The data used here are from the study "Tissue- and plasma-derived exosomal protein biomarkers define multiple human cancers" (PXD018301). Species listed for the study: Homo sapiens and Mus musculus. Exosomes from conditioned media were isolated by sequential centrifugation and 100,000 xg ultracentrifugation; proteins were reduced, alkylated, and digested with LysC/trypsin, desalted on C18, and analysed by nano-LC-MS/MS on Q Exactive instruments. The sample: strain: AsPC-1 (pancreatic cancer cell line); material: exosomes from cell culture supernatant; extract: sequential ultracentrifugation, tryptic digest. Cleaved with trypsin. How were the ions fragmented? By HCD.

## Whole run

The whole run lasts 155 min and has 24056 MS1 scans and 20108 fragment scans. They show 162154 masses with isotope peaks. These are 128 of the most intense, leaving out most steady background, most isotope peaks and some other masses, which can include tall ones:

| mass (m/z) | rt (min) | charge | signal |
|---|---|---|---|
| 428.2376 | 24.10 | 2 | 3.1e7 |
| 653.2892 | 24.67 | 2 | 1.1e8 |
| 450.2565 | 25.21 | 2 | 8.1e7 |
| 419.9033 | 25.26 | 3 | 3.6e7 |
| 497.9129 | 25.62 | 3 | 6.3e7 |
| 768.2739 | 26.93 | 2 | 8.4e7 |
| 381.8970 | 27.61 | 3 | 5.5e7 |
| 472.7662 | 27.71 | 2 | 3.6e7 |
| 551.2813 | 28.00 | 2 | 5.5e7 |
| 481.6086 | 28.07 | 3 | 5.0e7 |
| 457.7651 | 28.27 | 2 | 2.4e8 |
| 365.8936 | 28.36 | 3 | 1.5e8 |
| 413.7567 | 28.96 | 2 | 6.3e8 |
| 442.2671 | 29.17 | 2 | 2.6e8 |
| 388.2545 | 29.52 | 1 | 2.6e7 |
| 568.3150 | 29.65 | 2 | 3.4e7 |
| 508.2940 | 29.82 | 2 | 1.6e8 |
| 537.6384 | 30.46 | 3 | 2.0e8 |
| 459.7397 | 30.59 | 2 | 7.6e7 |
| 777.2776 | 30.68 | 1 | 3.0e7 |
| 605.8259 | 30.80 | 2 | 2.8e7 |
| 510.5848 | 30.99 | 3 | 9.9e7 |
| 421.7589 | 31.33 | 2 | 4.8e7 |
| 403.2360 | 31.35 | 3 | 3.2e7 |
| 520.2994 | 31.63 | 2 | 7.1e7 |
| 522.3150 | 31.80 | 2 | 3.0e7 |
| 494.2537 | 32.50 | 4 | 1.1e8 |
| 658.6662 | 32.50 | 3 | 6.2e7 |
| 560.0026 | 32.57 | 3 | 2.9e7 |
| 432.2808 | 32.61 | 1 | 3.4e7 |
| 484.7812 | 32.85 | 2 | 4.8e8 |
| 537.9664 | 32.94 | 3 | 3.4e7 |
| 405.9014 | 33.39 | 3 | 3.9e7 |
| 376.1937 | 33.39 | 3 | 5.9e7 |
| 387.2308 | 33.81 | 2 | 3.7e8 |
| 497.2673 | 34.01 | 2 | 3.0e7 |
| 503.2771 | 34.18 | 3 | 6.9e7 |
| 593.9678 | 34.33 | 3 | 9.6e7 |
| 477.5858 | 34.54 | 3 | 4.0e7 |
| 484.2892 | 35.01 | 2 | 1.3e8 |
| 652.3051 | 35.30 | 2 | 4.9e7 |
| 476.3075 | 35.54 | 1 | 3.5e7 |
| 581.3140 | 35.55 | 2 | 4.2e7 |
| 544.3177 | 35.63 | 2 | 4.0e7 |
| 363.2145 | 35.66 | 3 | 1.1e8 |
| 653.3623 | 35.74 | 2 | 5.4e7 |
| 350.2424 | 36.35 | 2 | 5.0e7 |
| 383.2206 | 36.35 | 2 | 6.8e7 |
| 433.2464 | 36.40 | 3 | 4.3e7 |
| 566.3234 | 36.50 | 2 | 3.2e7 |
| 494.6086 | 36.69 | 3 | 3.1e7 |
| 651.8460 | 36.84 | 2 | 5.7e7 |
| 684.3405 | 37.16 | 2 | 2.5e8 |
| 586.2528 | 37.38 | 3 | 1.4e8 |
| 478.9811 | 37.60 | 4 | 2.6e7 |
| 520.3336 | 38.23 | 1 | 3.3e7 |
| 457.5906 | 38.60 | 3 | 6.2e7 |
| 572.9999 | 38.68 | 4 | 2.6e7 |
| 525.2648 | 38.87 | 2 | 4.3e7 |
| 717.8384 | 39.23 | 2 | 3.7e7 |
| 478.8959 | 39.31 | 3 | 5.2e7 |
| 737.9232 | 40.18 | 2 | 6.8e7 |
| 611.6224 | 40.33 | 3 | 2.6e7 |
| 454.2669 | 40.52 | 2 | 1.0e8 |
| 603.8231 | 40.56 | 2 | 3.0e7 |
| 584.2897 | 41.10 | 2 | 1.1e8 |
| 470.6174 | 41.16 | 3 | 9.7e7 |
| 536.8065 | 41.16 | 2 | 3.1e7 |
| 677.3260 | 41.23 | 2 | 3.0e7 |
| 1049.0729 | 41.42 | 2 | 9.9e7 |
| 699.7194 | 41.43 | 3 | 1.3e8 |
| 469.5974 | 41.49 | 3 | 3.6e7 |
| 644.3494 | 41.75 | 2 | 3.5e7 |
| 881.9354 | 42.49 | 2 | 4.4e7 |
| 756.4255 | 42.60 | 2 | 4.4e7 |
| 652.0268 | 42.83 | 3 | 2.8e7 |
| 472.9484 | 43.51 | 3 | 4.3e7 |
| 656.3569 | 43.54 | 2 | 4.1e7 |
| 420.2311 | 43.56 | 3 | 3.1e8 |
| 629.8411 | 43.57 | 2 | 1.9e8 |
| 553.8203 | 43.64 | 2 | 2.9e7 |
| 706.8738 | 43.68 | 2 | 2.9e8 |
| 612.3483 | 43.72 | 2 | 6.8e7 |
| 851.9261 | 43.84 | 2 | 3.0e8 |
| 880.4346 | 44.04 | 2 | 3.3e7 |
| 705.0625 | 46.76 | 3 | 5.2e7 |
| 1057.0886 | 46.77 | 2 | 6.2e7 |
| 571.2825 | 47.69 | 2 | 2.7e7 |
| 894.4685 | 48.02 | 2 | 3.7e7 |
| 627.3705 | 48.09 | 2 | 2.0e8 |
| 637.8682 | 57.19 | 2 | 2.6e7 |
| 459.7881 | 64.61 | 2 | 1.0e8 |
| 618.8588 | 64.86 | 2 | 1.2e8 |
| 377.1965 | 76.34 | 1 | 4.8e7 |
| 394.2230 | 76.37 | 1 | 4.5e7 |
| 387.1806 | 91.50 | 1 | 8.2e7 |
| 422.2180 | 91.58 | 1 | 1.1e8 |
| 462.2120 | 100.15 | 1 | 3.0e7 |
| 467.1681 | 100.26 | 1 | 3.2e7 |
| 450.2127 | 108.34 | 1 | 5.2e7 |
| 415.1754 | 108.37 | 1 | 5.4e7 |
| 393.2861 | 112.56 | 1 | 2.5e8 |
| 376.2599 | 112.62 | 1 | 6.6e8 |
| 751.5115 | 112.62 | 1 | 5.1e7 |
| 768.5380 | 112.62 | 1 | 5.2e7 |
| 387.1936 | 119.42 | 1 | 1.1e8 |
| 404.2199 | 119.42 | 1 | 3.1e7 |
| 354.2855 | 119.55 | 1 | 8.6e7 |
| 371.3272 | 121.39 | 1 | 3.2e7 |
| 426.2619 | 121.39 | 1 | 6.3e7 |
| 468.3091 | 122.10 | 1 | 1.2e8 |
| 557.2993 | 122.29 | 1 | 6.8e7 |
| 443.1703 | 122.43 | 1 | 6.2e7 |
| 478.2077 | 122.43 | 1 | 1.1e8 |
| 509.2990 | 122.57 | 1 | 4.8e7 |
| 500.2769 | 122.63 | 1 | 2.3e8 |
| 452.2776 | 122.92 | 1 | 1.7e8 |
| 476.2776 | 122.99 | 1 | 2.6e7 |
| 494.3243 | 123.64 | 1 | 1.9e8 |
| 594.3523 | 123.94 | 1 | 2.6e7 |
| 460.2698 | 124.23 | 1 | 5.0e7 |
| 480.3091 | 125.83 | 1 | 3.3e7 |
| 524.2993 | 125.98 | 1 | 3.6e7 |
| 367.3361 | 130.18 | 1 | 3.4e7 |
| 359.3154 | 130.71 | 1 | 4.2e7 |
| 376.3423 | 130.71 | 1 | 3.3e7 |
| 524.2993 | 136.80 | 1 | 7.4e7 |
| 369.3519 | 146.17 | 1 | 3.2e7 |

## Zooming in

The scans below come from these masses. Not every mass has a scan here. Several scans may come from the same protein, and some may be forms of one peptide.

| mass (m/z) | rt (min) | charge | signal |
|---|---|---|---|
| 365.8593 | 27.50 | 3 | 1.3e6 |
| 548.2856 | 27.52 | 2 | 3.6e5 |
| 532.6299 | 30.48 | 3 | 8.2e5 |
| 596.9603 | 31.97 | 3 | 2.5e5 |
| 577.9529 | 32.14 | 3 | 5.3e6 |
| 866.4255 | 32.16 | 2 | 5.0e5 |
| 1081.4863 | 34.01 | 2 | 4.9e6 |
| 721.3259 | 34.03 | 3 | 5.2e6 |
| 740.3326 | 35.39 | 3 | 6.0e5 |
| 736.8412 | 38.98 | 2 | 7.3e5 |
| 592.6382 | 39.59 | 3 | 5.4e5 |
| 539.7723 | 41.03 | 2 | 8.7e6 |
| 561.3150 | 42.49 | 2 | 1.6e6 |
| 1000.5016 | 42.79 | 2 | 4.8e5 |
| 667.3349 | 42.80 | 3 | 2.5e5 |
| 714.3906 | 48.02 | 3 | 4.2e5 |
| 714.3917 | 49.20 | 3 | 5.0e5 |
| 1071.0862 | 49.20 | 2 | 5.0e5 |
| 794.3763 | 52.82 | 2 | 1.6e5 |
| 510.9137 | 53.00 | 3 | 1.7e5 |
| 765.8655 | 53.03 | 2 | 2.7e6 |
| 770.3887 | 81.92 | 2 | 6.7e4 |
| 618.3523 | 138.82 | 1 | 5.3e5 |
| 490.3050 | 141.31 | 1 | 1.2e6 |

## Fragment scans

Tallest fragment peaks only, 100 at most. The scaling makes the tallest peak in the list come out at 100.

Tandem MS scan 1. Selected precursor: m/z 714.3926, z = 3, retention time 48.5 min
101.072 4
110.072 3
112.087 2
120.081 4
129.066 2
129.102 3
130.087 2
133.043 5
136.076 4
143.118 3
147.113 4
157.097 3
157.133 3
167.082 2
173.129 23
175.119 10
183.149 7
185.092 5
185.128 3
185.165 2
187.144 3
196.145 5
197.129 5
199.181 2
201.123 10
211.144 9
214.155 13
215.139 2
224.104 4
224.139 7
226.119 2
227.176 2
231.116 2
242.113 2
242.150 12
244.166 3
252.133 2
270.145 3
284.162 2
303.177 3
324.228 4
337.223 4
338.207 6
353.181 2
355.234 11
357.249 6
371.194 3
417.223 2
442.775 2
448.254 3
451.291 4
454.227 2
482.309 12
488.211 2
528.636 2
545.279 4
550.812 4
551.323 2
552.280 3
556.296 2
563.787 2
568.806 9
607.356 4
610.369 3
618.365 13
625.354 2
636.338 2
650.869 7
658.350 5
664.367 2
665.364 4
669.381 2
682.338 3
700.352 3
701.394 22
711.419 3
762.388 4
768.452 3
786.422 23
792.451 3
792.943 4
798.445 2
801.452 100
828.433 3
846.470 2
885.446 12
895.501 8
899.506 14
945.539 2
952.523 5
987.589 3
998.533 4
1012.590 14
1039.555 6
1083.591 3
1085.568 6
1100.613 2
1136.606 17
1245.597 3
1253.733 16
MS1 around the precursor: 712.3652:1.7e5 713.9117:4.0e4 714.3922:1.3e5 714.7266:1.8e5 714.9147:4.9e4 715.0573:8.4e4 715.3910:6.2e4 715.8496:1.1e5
Peak assignments: 175.119: y_1, 482.309: y_4, 610.369: y_5, 711.419: y_6, 798.445: y_7, 895.501: y_8, 448.254: y_8^2+, 952.523: y_9, 1039.555: y_10, 1136.606: y_11, 568.806: y_11^2+, 625.354: y_12^2+, 201.123: b_2, 682.338: b_7, 173.129: a_2, 101.072: immonium Q, 112.087: immonium R-NH3
Leading candidate: LSPS[+27.9949]PTAPILPSGPSTQPPLR
ID confidence: 0.40
Close rivals: [+27.9949]-LSPSPTAPILPSGPSTQPPLR 0.20; LSPSPT[+27.9949]APILPSGPSTQPPLR 0.15
Protein: a variant or close relative of Gag-Pol polyprotein (Q1KYL9, Mus musculus), if the peptide is right

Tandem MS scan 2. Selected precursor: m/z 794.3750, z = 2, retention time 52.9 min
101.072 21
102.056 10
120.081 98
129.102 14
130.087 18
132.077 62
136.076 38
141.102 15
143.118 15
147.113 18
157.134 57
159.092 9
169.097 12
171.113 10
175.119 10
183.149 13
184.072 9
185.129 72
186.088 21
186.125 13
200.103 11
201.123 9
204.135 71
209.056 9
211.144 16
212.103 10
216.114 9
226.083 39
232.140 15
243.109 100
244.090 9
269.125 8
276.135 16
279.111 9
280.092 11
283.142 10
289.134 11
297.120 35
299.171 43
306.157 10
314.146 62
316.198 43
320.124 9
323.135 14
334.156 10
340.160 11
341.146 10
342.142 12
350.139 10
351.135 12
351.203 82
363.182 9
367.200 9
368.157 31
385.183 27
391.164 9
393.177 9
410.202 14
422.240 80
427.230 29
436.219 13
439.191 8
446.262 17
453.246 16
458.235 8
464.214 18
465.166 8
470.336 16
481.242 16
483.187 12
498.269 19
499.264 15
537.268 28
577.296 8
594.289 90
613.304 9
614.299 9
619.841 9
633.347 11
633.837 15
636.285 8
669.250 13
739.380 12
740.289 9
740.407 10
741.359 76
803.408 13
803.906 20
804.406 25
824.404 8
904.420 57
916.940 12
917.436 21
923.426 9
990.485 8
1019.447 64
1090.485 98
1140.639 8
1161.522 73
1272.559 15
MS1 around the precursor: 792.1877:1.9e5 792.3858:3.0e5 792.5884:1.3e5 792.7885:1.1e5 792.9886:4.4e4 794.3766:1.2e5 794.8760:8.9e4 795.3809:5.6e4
Peak assignments: none made
Leading candidate: not identified

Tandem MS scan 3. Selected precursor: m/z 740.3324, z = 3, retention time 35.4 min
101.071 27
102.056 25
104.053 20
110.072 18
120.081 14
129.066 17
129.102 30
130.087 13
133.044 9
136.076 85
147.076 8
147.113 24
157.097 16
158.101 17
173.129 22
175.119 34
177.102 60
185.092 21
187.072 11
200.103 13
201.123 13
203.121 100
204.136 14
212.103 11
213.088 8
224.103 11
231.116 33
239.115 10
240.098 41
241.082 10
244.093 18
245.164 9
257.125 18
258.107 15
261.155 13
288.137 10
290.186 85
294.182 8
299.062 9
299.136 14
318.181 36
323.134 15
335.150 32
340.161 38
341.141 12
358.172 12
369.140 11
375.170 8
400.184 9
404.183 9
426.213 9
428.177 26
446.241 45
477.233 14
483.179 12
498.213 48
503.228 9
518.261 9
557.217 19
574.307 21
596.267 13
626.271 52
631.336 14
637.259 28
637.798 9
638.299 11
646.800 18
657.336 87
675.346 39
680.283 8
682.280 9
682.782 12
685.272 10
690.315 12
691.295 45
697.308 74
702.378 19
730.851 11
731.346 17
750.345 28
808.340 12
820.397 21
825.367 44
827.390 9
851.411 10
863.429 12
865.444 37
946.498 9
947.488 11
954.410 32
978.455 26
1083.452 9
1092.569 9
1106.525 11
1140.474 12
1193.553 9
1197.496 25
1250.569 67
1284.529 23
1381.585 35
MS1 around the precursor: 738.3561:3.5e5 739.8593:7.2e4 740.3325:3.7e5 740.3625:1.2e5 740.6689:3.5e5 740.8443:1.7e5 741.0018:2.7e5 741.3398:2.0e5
Peak assignments: 175.119: y_1, 335.150: y_2, 498.213: y_3, 626.271: y_4, 697.308: y_5, 825.367: y_6, 954.410: y_7, 1083.452: y_8, 1140.474: y_9, 1197.496: y_10, 1284.529: y_11, 1381.585: y_12, 691.295: y_12^2+, 318.181: b_2, 446.241: b_3, 675.346: b_5, 680.283: y_5-NH3, 808.340: y_6-NH3, 682.782: y_12-NH3^2+, 657.336: b_5-H2O, 820.397: b_6-H2O, 177.102: a_1, 290.186: a_2, 157.097: int PS-CO, 185.092: int PS, 187.072: int GE, 200.103: int QA, 240.098: int EQ-H2O, 244.093: int GGE, 257.125: int QQ, 258.107: int EQ, 299.136: int PSGG, 340.161: int QQT-H2O, 358.172: int QQT, 428.177: int PSGGE, 557.217: int PSGGEE, 101.071: immonium Q, 102.056: immonium E, 120.081: immonium F, 133.044: immonium C(cam), 136.076: immonium Y
Leading candidate: [+57.0215]-FIQQTYPSGGEEQAQYC[+57.0215]R
ID confidence: 0.70
Protein: Programmed cell death 6-interacting protein (PDCD6IP, Q8WUM4, Homo sapiens), if the peptide is right

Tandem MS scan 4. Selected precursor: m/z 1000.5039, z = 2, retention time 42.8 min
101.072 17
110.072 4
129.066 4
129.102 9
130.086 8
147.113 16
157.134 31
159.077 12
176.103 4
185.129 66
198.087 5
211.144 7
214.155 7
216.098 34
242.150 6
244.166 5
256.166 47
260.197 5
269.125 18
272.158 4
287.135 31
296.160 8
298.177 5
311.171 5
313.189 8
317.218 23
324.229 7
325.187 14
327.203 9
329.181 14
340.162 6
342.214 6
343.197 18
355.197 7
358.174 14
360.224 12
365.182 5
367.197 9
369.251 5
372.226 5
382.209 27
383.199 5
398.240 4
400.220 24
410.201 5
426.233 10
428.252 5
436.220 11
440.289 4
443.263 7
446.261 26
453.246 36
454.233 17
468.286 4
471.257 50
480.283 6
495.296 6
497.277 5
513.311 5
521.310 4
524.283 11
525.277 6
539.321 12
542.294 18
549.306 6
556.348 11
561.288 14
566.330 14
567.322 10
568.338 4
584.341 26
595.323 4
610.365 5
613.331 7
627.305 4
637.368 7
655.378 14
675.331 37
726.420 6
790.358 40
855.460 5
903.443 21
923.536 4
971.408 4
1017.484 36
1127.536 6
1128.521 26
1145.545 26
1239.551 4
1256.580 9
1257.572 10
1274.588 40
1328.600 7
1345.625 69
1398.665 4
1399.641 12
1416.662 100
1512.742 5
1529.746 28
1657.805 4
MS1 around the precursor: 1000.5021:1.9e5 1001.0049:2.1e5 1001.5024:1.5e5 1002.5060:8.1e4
Peak assignments: 147.113: y_1, 260.197: y_2, 317.218: y_3, 446.261: y_4, 561.288: y_5, 675.331: y_6, 790.358: y_7, 903.443: y_8, 1017.484: y_9, 1145.545: y_10, 1274.588: y_11, 1345.625: y_12, 1416.662: y_13, 1529.746: y_14, 1657.805: y_15, 185.129: b_2, 256.166: b_3, 343.197: b_4, 471.257: b_5, 584.341: b_6, 655.378: b_7, 726.420: b_8, 855.460: b_9, 129.102: y_1-H2O, 130.086: y_1-NH3, 428.252: y_4-H2O, 1127.536: y_10-H2O, 1128.521: y_10-NH3, 1256.580: y_11-H2O, 1257.572: y_11-NH3, 1328.600: y_12-NH3, 1399.641: y_13-NH3, 325.187: b_4-H2O, 453.246: b_5-H2O, 454.233: b_5-NH3, 566.330: b_6-H2O, 637.368: b_7-H2O, 157.134: a_2, 443.263: a_5, 556.348: a_6, 159.077: int AS, 198.087: int SQ-H2O, 214.155: int QI-CO, 216.098: int SQ, 242.150: int QI, 269.125: int ASQ-H2O, 272.158: int LAS, 287.135: int ASQ, 311.171: int SQI-H2O, 313.189: int QIA, 329.181: int SQI, 400.220: int LASQ, 101.072: immonium Q
Leading candidate: ALASQIAAEQNLDNDEGLK
ID confidence: 0.99
Protein: Programmed cell death 6-interacting protein (PDCD6IP, Q8WUM4, Homo sapiens)

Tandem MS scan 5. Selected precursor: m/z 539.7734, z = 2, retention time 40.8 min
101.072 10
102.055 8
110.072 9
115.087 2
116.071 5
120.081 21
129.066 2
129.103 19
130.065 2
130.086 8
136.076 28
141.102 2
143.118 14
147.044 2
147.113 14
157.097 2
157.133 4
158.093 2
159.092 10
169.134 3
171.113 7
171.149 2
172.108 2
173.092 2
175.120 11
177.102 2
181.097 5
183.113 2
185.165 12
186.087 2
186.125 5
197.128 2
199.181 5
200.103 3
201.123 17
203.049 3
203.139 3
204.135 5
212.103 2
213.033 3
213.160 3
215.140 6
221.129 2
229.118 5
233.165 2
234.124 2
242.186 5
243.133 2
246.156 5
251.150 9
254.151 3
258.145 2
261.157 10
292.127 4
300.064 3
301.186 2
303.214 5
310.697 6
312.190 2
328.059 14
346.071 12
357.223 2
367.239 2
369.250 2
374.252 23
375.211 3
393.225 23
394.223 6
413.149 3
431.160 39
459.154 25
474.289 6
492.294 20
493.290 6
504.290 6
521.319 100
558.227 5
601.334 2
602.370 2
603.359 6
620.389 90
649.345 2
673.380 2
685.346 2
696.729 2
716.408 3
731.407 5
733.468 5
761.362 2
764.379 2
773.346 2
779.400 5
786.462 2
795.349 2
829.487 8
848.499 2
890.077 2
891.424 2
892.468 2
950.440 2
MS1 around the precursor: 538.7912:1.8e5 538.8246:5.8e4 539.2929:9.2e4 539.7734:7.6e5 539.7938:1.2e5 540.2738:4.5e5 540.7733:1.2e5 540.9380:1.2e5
Peak assignments: 147.113: y_1, 303.214: y_2, 374.252: y_3, 521.319: y_4, 620.389: y_5, 310.697: y_5^2+, 733.468: y_6, 367.239: y_6^2+, 848.499: y_7, 346.071: b_3, 459.154: b_4, 558.227: b_5, 129.103: y_1-H2O, 130.086: y_1-NH3, 357.223: y_3-NH3, 504.290: y_4-NH3, 603.359: y_5-NH3, 213.033: b_2-H2O, 328.059: b_3-H2O, 203.049: a_2, 431.160: a_4, 185.165: int IV-CO, 201.123: int DI-CO, 213.160: int IV, 229.118: int DI, 375.211: int FAR, 120.081: immonium F
Leading candidate: C[+39.9949]SDIVFARK
ID confidence: 0.75
Protein: Programmed cell death 6-interacting protein (PDCD6IP, Q8WUM4, Homo sapiens), if the peptide is right

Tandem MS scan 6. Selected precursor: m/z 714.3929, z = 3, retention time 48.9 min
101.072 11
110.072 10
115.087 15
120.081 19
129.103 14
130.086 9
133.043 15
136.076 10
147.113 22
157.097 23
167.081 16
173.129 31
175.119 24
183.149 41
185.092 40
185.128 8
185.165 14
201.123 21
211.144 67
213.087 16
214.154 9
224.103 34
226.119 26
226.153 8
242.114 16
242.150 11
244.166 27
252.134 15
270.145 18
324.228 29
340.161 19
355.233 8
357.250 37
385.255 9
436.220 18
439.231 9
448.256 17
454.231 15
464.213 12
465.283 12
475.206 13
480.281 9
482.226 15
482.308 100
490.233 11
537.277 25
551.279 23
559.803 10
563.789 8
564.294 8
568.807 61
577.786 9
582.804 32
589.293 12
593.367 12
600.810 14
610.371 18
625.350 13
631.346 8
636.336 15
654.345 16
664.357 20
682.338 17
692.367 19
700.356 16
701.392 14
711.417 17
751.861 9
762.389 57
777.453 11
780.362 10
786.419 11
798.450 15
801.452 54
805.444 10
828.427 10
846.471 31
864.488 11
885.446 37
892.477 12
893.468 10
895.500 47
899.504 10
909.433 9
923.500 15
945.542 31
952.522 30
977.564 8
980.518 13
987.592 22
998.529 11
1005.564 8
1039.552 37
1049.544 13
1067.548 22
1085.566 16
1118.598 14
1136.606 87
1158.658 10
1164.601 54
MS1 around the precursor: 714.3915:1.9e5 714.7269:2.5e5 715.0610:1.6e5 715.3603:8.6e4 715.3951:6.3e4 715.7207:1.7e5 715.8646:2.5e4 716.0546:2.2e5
Peak assignments: 175.119: y_1, 385.255: y_3, 482.308: y_4, 610.371: y_5, 711.417: y_6, 798.450: y_7, 895.500: y_8, 448.256: y_8^2+, 952.522: y_9, 1039.552: y_10, 1136.606: y_11, 568.807: y_11^2+, 625.350: y_12^2+, 201.123: b_2, 682.338: b_7, 892.477: b_9, 1005.564: b_10, 465.283: y_4-NH3, 1118.598: y_11-H2O, 559.803: y_11-H2O^2+, 173.129: a_2, 654.345: a_7, 864.488: a_9, 977.564: a_10, 224.103: int PSG-H2O, 242.114: int PSG, 252.134: int PTA-H2O, 270.145: int PTA, 324.228: int PIL, 480.281: int PTAPI, 482.226: int PS[+27.9949]PTA, 593.367: int PTAPIL, 101.072: immonium Q
Leading candidate: LSPS[+27.9949]PTAPILPSGPSTQPPLR
ID confidence: 0.25
Close rivals: LSPSPTAPILPS[+27.9949]GPSTQPPLR 0.15; LSPSPT[+27.9949]APILPSGPSTQPPLR 0.10
Protein: a variant or close relative of Gag-Pol polyprotein (Q1KYL9, Mus musculus), if the peptide is right

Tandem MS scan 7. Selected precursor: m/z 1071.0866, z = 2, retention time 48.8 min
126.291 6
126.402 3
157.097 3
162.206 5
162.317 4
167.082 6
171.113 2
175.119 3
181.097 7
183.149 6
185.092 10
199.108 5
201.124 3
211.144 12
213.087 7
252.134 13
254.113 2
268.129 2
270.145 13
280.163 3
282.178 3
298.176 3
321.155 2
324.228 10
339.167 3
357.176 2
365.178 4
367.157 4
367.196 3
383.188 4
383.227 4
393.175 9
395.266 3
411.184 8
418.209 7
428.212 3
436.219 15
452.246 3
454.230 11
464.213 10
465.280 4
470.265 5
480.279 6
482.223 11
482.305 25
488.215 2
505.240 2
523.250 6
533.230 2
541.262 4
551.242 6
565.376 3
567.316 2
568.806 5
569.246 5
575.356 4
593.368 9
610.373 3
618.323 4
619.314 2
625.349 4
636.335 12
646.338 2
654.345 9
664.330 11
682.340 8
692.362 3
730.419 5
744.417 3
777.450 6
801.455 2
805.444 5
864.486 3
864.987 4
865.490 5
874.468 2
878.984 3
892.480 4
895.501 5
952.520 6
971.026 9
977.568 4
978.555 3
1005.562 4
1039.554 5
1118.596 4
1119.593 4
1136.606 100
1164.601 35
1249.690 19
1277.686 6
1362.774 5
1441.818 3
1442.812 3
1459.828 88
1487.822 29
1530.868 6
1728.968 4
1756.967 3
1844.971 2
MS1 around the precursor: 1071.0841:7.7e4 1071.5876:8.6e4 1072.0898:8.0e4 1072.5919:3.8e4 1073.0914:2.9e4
Peak assignments: none made
Leading candidate: no confident match

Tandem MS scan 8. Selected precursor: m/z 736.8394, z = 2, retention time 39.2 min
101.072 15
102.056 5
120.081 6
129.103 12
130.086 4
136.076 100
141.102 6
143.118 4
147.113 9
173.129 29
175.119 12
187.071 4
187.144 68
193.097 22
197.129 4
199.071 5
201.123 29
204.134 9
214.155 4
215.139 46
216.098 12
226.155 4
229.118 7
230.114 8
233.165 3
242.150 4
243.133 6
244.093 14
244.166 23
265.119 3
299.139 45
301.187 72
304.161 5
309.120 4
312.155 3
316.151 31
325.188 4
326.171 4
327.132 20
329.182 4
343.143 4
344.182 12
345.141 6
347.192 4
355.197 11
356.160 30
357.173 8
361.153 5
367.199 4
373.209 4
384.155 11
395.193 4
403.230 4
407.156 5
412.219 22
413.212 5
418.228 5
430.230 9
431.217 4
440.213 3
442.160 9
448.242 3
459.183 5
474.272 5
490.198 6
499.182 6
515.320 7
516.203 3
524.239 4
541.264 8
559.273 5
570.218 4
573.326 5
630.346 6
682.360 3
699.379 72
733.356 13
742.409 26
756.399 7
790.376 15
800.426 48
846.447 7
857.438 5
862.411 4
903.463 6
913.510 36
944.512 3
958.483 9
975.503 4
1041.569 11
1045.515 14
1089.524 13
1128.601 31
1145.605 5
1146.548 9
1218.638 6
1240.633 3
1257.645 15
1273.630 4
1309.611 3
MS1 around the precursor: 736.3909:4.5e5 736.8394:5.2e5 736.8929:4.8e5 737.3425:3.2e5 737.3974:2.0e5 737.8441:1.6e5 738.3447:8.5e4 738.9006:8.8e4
Peak assignments: 147.113: y_1, 244.166: y_2, 430.230: y_3, 630.346: y_5, 790.376: y_6, 903.463: y_7, 1146.548: y_9, 1309.611: y_10, 327.132: b_2, 442.160: b_3, 570.218: b_4, 129.103: y_1-H2O, 130.086: y_1-NH3, 226.155: y_2-H2O, 412.219: y_3-H2O, 309.120: b_2-H2O, 299.139: a_2, 343.143: int IC[+57.0215]S-H2O, 361.153: int IC[+57.0215]S, 407.156: int YDQ, 101.072: immonium Q, 136.076: immonium Y
Leading candidate: YYDQIC[+57.0215]SIE[+57.0215]PK
ID confidence: 0.65
Protein: Programmed cell death 6-interacting protein (PDCD6IP, Q8WUM4, Homo sapiens), if the peptide is right

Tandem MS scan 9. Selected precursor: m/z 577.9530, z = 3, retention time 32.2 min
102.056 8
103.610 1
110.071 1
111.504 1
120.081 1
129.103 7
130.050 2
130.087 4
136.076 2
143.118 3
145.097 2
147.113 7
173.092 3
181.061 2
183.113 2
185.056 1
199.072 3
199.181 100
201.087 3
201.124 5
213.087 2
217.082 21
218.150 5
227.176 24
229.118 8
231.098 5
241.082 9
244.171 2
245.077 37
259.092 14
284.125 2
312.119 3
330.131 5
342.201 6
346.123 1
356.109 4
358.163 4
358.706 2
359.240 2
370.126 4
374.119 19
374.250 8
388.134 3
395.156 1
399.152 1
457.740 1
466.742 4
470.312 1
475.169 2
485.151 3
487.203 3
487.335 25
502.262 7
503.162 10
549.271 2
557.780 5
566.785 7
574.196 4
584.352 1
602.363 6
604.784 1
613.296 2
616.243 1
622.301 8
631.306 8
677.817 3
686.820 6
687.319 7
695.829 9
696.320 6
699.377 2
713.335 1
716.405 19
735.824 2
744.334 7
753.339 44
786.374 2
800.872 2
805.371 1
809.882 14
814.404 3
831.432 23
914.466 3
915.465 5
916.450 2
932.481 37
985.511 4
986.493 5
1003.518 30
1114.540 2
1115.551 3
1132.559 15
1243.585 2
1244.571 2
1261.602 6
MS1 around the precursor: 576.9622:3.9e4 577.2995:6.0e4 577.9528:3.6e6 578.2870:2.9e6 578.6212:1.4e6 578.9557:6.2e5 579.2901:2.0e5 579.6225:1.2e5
Peak assignments: 147.113: y_1, 218.150: y_2, 374.250: y_3, 487.335: y_4, 244.171: y_4^2+, 602.363: y_5, 716.405: y_6, 358.706: y_6^2+, 831.432: y_7, 932.481: y_8, 466.742: y_8^2+, 1003.518: y_9, 502.262: y_9^2+, 1132.559: y_10, 566.785: y_10^2+, 1261.602: y_11, 631.306: y_11^2+, 695.829: y_12^2+, 753.339: y_13^2+, 809.882: y_14^2+, 227.176: b_2, 342.201: b_3, 129.103: y_1-H2O, 130.087: y_1-NH3, 201.124: y_2-NH3, 470.312: y_4-NH3, 584.352: y_5-H2O, 699.377: y_6-NH3, 814.404: y_7-NH3, 914.466: y_8-H2O, 457.740: y_8-H2O^2+, 985.511: y_9-H2O, 986.493: y_9-NH3, 1114.540: y_10-H2O, 557.780: y_10-H2O^2+, 1243.585: y_11-H2O, 1244.571: y_11-NH3, 622.301: y_11-H2O^2+, 686.820: y_12-H2O^2+, 687.319: y_12-NH3^2+, 744.334: y_13-H2O^2+, 800.872: y_14-H2O^2+, 199.181: a_2, 145.097: int AT-CO, 173.092: int AT, 199.072: int TD-H2O, 201.087: int EA, 217.082: int TD, 229.118: int LD, 231.098: int EE-CO, 241.082: int EE-H2O, 245.077: int DE, 259.092: int EE, 312.119: int EEA-H2O, 330.131: int EEA, 356.109: int DEE-H2O, 358.163: int LDE, 370.126: int EEE-H2O, 374.119: int DEE, 388.134: int EEE, 487.203: int LDEE, 503.162: int DEEE, 102.056: immonium E
Leading candidate: LLDEEEATDNDLRAK
ID confidence: 0.99
Protein: Programmed cell death 6-interacting protein (PDCD6IP, Q8WUM4, Homo sapiens)

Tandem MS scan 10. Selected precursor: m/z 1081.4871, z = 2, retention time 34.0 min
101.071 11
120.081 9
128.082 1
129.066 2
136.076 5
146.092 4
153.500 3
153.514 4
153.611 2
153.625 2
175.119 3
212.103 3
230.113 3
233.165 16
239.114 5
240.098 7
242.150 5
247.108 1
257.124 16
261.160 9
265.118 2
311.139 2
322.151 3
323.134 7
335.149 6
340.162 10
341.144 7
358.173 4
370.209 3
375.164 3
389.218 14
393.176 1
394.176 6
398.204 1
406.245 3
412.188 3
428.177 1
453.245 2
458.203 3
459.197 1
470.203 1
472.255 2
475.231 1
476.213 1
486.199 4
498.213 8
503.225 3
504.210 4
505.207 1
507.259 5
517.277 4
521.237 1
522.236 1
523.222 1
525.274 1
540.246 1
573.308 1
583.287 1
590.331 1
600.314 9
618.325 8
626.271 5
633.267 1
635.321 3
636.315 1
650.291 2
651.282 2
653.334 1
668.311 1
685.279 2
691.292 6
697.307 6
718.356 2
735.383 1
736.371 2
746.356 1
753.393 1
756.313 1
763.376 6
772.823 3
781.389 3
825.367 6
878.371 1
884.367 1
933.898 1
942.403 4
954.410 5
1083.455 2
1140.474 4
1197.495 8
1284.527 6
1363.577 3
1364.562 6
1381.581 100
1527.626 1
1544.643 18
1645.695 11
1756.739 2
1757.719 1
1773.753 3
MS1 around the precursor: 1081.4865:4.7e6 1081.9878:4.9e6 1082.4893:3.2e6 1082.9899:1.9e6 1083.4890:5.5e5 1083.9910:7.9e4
Peak assignments: 175.119: y_1, 335.149: y_2, 498.213: y_3, 626.271: y_4, 697.307: y_5, 825.367: y_6, 954.410: y_7, 1083.455: y_8, 1140.474: y_9, 1197.495: y_10, 1284.527: y_11, 1381.581: y_12, 691.292: y_12^2+, 1544.643: y_13, 772.823: y_13^2+, 1645.695: y_14, 1773.753: y_15, 261.160: b_2, 389.218: b_3, 517.277: b_4, 618.325: b_5, 781.389: b_6, 1363.577: y_12-H2O, 1364.562: y_12-NH3, 1527.626: y_13-NH3, 878.371: y_15-H2O^2+, 942.403: y_16-H2O^2+, 600.314: b_5-H2O, 763.376: b_6-H2O, 233.165: a_2, 590.331: a_5, 753.393: a_6, 212.103: int QT-H2O, 230.113: int QT, 242.150: int IQ, 247.108: int TY-H2O, 257.124: int QQ, 265.118: int TY, 340.162: int QQT-H2O, 358.173: int QQT, 370.209: int IQQ, 375.164: int QTY-H2O, 393.176: int QTY, 428.177: int PSGGE, 521.237: int QQTY, 101.071: immonium Q, 120.081: immonium F, 136.076: immonium Y
Leading candidate: FIQQTYPSGGEEQAQYC[+57.0215]R
ID confidence: 0.99
Protein: Programmed cell death 6-interacting protein (PDCD6IP, Q8WUM4, Homo sapiens)

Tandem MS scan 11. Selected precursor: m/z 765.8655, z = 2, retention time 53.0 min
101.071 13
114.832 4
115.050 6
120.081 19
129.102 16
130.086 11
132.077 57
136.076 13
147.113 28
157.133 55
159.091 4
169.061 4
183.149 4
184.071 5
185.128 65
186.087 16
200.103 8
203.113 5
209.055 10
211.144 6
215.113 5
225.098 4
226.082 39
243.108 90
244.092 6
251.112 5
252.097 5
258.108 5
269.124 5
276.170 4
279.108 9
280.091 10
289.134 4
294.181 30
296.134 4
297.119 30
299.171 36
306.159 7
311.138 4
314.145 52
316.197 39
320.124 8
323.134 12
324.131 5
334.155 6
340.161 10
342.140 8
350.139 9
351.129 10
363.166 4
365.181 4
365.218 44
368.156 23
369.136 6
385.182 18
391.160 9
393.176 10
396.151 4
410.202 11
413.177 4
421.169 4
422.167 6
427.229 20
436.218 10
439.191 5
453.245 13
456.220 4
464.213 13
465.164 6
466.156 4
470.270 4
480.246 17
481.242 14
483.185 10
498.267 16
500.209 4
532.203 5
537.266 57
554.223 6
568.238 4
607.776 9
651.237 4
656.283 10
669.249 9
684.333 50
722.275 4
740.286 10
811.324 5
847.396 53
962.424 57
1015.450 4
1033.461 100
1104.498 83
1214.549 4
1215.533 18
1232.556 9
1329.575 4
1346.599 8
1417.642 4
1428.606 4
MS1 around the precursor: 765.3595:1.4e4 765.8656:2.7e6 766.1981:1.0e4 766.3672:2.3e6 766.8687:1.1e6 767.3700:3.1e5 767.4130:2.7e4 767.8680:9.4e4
Peak assignments: 147.113: y_1, 294.181: y_2, 365.218: y_3, 480.246: y_4, 537.266: y_5, 962.424: y_8, 1033.461: y_9, 1104.498: y_10, 1232.556: y_11, 1346.599: y_12, 1417.642: y_13, 185.128: b_2, 299.171: b_3, 427.229: b_4, 498.267: b_5, 684.333: b_7, 847.396: b_8, 129.102: y_1-H2O, 130.086: y_1-NH3, 276.170: y_2-H2O, 1015.450: y_9-H2O, 1214.549: y_11-H2O, 1215.533: y_11-NH3, 607.776: y_11-H2O^2+, 1329.575: y_12-NH3, 410.202: b_4-NH3, 481.242: b_5-NH3, 157.133: a_2, 470.270: a_5, 186.087: int AN, 200.103: int QA, 215.113: int NQ-CO, 243.108: int NQ, 244.092: int GDA, 258.108: int AAD, 311.138: int YF, 314.145: int ANQ, 320.124: int FGD, 385.182: int ANQA, 391.160: int FGDA, 421.169: int AADY, 483.185: int DYFG, 101.071: immonium Q, 120.081: immonium F, 136.076: immonium Y
Leading candidate: LANQAADYFGDAFK
ID confidence: 0.99
Protein: Programmed cell death 6-interacting protein (PDCD6IP, Q8WUM4, Homo sapiens)

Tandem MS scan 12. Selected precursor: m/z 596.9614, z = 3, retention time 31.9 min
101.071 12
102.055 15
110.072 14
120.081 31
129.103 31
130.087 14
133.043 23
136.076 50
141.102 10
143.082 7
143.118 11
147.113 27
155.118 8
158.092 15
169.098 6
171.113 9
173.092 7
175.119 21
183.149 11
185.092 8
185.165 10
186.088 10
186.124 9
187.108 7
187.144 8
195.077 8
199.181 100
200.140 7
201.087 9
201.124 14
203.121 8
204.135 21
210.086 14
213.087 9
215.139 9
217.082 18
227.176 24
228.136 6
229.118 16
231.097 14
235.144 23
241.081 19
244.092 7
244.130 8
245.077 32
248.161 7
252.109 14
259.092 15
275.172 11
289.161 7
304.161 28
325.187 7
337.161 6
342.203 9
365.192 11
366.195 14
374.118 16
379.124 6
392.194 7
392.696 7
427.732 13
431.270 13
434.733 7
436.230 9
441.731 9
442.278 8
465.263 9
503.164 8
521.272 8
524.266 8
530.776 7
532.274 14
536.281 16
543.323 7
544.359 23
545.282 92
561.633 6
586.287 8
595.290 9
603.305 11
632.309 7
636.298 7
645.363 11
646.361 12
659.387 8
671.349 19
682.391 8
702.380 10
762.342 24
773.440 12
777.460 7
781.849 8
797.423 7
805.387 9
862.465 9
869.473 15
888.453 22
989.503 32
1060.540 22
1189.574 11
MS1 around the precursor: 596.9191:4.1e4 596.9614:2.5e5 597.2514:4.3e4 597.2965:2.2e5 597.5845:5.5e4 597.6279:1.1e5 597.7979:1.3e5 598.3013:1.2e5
Peak assignments: none made
Leading candidate: not identified

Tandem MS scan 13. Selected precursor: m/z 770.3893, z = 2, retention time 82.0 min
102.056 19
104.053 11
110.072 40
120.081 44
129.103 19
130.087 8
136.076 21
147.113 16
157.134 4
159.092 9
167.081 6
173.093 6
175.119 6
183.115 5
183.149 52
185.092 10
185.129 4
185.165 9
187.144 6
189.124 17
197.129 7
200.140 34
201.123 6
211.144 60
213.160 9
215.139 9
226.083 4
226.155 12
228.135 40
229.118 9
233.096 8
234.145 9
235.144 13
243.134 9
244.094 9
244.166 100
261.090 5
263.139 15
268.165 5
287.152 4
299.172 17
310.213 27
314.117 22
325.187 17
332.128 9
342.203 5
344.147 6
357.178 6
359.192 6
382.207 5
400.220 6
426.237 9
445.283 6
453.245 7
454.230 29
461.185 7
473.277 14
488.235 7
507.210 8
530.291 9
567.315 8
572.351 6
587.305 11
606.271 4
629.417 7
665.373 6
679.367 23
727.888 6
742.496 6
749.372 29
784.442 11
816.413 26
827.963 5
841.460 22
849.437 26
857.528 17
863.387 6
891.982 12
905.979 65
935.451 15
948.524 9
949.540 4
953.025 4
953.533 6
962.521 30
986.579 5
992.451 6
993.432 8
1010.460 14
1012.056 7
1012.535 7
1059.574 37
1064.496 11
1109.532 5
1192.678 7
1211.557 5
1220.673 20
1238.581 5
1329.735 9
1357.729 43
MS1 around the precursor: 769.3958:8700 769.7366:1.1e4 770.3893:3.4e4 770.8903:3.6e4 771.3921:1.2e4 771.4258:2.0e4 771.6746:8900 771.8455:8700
Peak assignments: 189.124: y_2, 228.135: b_2, 299.172: b_3, 400.220: b_4, 863.387: b_8, 1010.460: b_9, 1109.532: b_10, 1238.581: b_11, 382.207: b_4-H2O, 453.245: b_5-H2O, 454.230: b_5-NH3, 992.451: b_9-H2O, 993.432: b_9-NH3, 200.140: a_2, 102.056: immonium E, 120.081: immonium F, 136.076: immonium Y
Leading candidate: NLATAYDNFVELVA
ID confidence: 0.95
Protein: Programmed cell death 6-interacting protein (PDCD6IP, Q8WUM4, Homo sapiens)

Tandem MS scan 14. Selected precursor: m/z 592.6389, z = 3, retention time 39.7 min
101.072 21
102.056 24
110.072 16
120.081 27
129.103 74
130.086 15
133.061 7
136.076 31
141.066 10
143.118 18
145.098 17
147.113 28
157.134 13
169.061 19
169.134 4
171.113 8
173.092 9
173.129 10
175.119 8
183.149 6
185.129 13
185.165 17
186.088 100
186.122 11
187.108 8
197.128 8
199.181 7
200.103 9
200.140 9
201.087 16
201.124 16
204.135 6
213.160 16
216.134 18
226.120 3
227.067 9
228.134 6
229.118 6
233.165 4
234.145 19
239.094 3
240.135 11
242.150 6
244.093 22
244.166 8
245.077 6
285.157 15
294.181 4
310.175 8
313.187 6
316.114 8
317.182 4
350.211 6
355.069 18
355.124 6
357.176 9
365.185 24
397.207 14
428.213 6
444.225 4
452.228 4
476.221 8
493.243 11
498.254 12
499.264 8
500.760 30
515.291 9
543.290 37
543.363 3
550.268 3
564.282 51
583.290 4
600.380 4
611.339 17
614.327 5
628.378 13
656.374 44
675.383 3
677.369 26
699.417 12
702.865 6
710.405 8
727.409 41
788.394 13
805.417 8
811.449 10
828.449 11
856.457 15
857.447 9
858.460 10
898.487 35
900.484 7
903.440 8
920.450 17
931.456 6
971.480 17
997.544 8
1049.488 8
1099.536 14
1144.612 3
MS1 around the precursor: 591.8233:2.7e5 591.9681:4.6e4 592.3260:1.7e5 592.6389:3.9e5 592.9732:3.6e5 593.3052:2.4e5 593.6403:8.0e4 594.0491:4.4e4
Peak assignments: 147.113: y_1, 234.145: y_2, 365.185: y_3, 493.243: y_4, 564.282: y_5, 677.369: y_6, 805.417: y_7, 920.450: y_8, 1049.488: y_9, 444.225: b_4, 543.290: b_5, 656.374: b_6, 727.409: b_7, 856.457: b_8, 971.480: b_9, 1099.536: b_10, 550.268: b_10^2+, 129.103: y_1-H2O, 130.086: y_1-NH3, 216.134: y_2-H2O, 476.221: y_4-NH3, 788.394: y_7-NH3, 102.056: a_1, 515.291: a_5, 628.378: a_6, 699.417: a_7, 313.187: int QLA, 316.114: int AED, 357.176: int DQL, 428.213: int DQLA, 101.072: immonium Q
Leading candidate: ERGTVLAEDQLAQMSK
ID confidence: 0.98
Protein: Vacuolar-sorting protein SNF8 (Snf8, Q9CZ28, Mus musculus)

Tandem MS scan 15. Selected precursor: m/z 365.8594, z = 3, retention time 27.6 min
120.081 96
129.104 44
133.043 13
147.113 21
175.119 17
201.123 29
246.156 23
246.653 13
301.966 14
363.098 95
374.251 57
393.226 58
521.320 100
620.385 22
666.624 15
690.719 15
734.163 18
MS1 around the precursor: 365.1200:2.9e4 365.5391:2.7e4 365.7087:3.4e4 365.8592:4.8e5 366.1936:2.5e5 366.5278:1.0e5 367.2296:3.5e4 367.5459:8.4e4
Peak assignments: 147.113: y_1, 374.251: y_3, 521.320: y_4, 620.385: y_5, 363.098: b_3, 129.104: y_1-H2O, 133.043: a_1, 120.081: immonium F
Leading candidate: C[+57.0215]SDIVFARK
ID confidence: 0.99
Protein: Programmed cell death 6-interacting protein (PDCD6IP, Q8WUM4, Homo sapiens)

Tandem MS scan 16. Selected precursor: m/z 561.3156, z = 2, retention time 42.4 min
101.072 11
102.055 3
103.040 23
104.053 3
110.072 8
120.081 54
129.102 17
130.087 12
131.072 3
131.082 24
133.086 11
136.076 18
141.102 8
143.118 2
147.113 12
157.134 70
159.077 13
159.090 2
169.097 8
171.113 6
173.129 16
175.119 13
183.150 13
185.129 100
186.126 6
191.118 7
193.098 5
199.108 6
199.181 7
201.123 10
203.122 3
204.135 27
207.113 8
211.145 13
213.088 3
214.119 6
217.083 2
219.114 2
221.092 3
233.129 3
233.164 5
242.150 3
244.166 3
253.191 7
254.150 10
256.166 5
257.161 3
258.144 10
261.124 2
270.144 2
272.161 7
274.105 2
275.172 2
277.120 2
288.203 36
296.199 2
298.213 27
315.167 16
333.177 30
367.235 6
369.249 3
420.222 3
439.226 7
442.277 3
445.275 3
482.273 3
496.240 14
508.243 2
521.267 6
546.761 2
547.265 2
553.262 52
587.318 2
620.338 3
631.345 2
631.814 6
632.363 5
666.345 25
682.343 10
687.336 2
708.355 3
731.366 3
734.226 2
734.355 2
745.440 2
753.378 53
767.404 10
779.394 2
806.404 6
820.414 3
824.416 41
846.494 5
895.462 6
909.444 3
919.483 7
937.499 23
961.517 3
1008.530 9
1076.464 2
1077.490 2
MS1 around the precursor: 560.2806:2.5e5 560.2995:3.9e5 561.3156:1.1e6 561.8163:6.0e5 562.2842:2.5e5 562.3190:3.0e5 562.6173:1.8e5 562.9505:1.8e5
Peak assignments: 147.113: y_1, 333.177: y_2, 496.240: y_3, 553.262: y_4, 666.345: y_5, 753.378: y_6, 824.416: y_7, 937.499: y_8, 1008.530: y_9, 185.129: b_2, 298.213: b_3, 369.249: b_4, 129.102: y_1-H2O, 130.087: y_1-NH3, 315.167: y_2-H2O, 806.404: y_7-H2O, 919.483: y_8-H2O, 157.134: a_2, 131.082: int AS-CO, 143.118: int LG-CO, 159.077: int AS, 171.113: int LG, 173.129: int SL-CO, 193.098: int GY-CO, 201.123: int SL, 221.092: int GY, 254.150: int LAS-H2O, 256.166: int ALA, 258.144: int SLG, 272.161: int LAS, 136.076: immonium Y
Leading candidate: LALASLGYE[+57.0215]K
ID confidence: 0.75
Protein: Programmed cell death 6-interacting protein (PDCD6IP, Q8WUM4, Homo sapiens), if the peptide is right

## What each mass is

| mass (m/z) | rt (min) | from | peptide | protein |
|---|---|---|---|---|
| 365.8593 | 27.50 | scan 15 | C[+57.0215]SDIVFARK | PDCD6IP |
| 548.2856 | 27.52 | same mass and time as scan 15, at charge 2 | C[+57.0215]SDIVFARK | PDCD6IP |
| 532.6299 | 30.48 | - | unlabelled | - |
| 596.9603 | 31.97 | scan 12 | unlabelled | - |
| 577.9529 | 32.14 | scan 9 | LLDEEEATDNDLRAK | PDCD6IP |
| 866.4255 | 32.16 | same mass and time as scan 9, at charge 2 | LLDEEEATDNDLRAK | PDCD6IP |
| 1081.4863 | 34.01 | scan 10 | FIQQTYPSGGEEQAQYC[+57.0215]R | PDCD6IP |
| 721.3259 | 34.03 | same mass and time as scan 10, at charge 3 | FIQQTYPSGGEEQAQYC[+57.0215]R | PDCD6IP |
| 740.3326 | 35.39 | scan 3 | [+57.0215]-FIQQTYPSGGEEQAQYC[+57.0215]R (uncertain) | PDCD6IP, if the peptide is right |
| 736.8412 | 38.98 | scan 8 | YYDQIC[+57.0215]SIE[+57.0215]PK (uncertain) | PDCD6IP, if the peptide is right |
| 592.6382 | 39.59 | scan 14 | ERGTVLAEDQLAQMSK | Snf8 |
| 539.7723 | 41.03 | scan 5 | C[+39.9949]SDIVFARK (uncertain) | PDCD6IP, if the peptide is right |
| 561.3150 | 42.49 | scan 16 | LALASLGYE[+57.0215]K (uncertain) | PDCD6IP, if the peptide is right |
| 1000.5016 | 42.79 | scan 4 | ALASQIAAEQNLDNDEGLK | PDCD6IP |
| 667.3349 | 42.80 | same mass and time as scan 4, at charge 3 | ALASQIAAEQNLDNDEGLK | PDCD6IP |
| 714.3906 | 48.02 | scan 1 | LSPS[+27.9949]PTAPILPSGPSTQPPLR (only a guess) | a variant or close relative of Gag-Pol polyprotein (Q1KYL9), if the peptide is right |
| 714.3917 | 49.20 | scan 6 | LSPS[+27.9949]PTAPILPSGPSTQPPLR (only a guess) | a variant or close relative of Gag-Pol polyprotein (Q1KYL9), if the peptide is right |
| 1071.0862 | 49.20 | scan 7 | unlabelled | - |
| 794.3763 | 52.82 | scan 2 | unlabelled | - |
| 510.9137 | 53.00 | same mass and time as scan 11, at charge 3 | LANQAADYFGDAFK | PDCD6IP |
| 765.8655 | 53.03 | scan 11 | LANQAADYFGDAFK | PDCD6IP |
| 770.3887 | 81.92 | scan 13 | NLATAYDNFVELVA | PDCD6IP |
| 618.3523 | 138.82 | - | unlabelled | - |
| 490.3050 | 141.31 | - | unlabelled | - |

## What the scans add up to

- Scans 4, 9, 10, 11, 13 and 15: 6 peptides of Programmed cell death 6-interacting protein (PDCD6IP, Q8WUM4, Homo sapiens). These scans cover residues 24-41, 129-147, 216-229, 457-471, 655-668 and 691-699 of its 868 residues. Scans 3, 5, 8 and 16 may belong here too.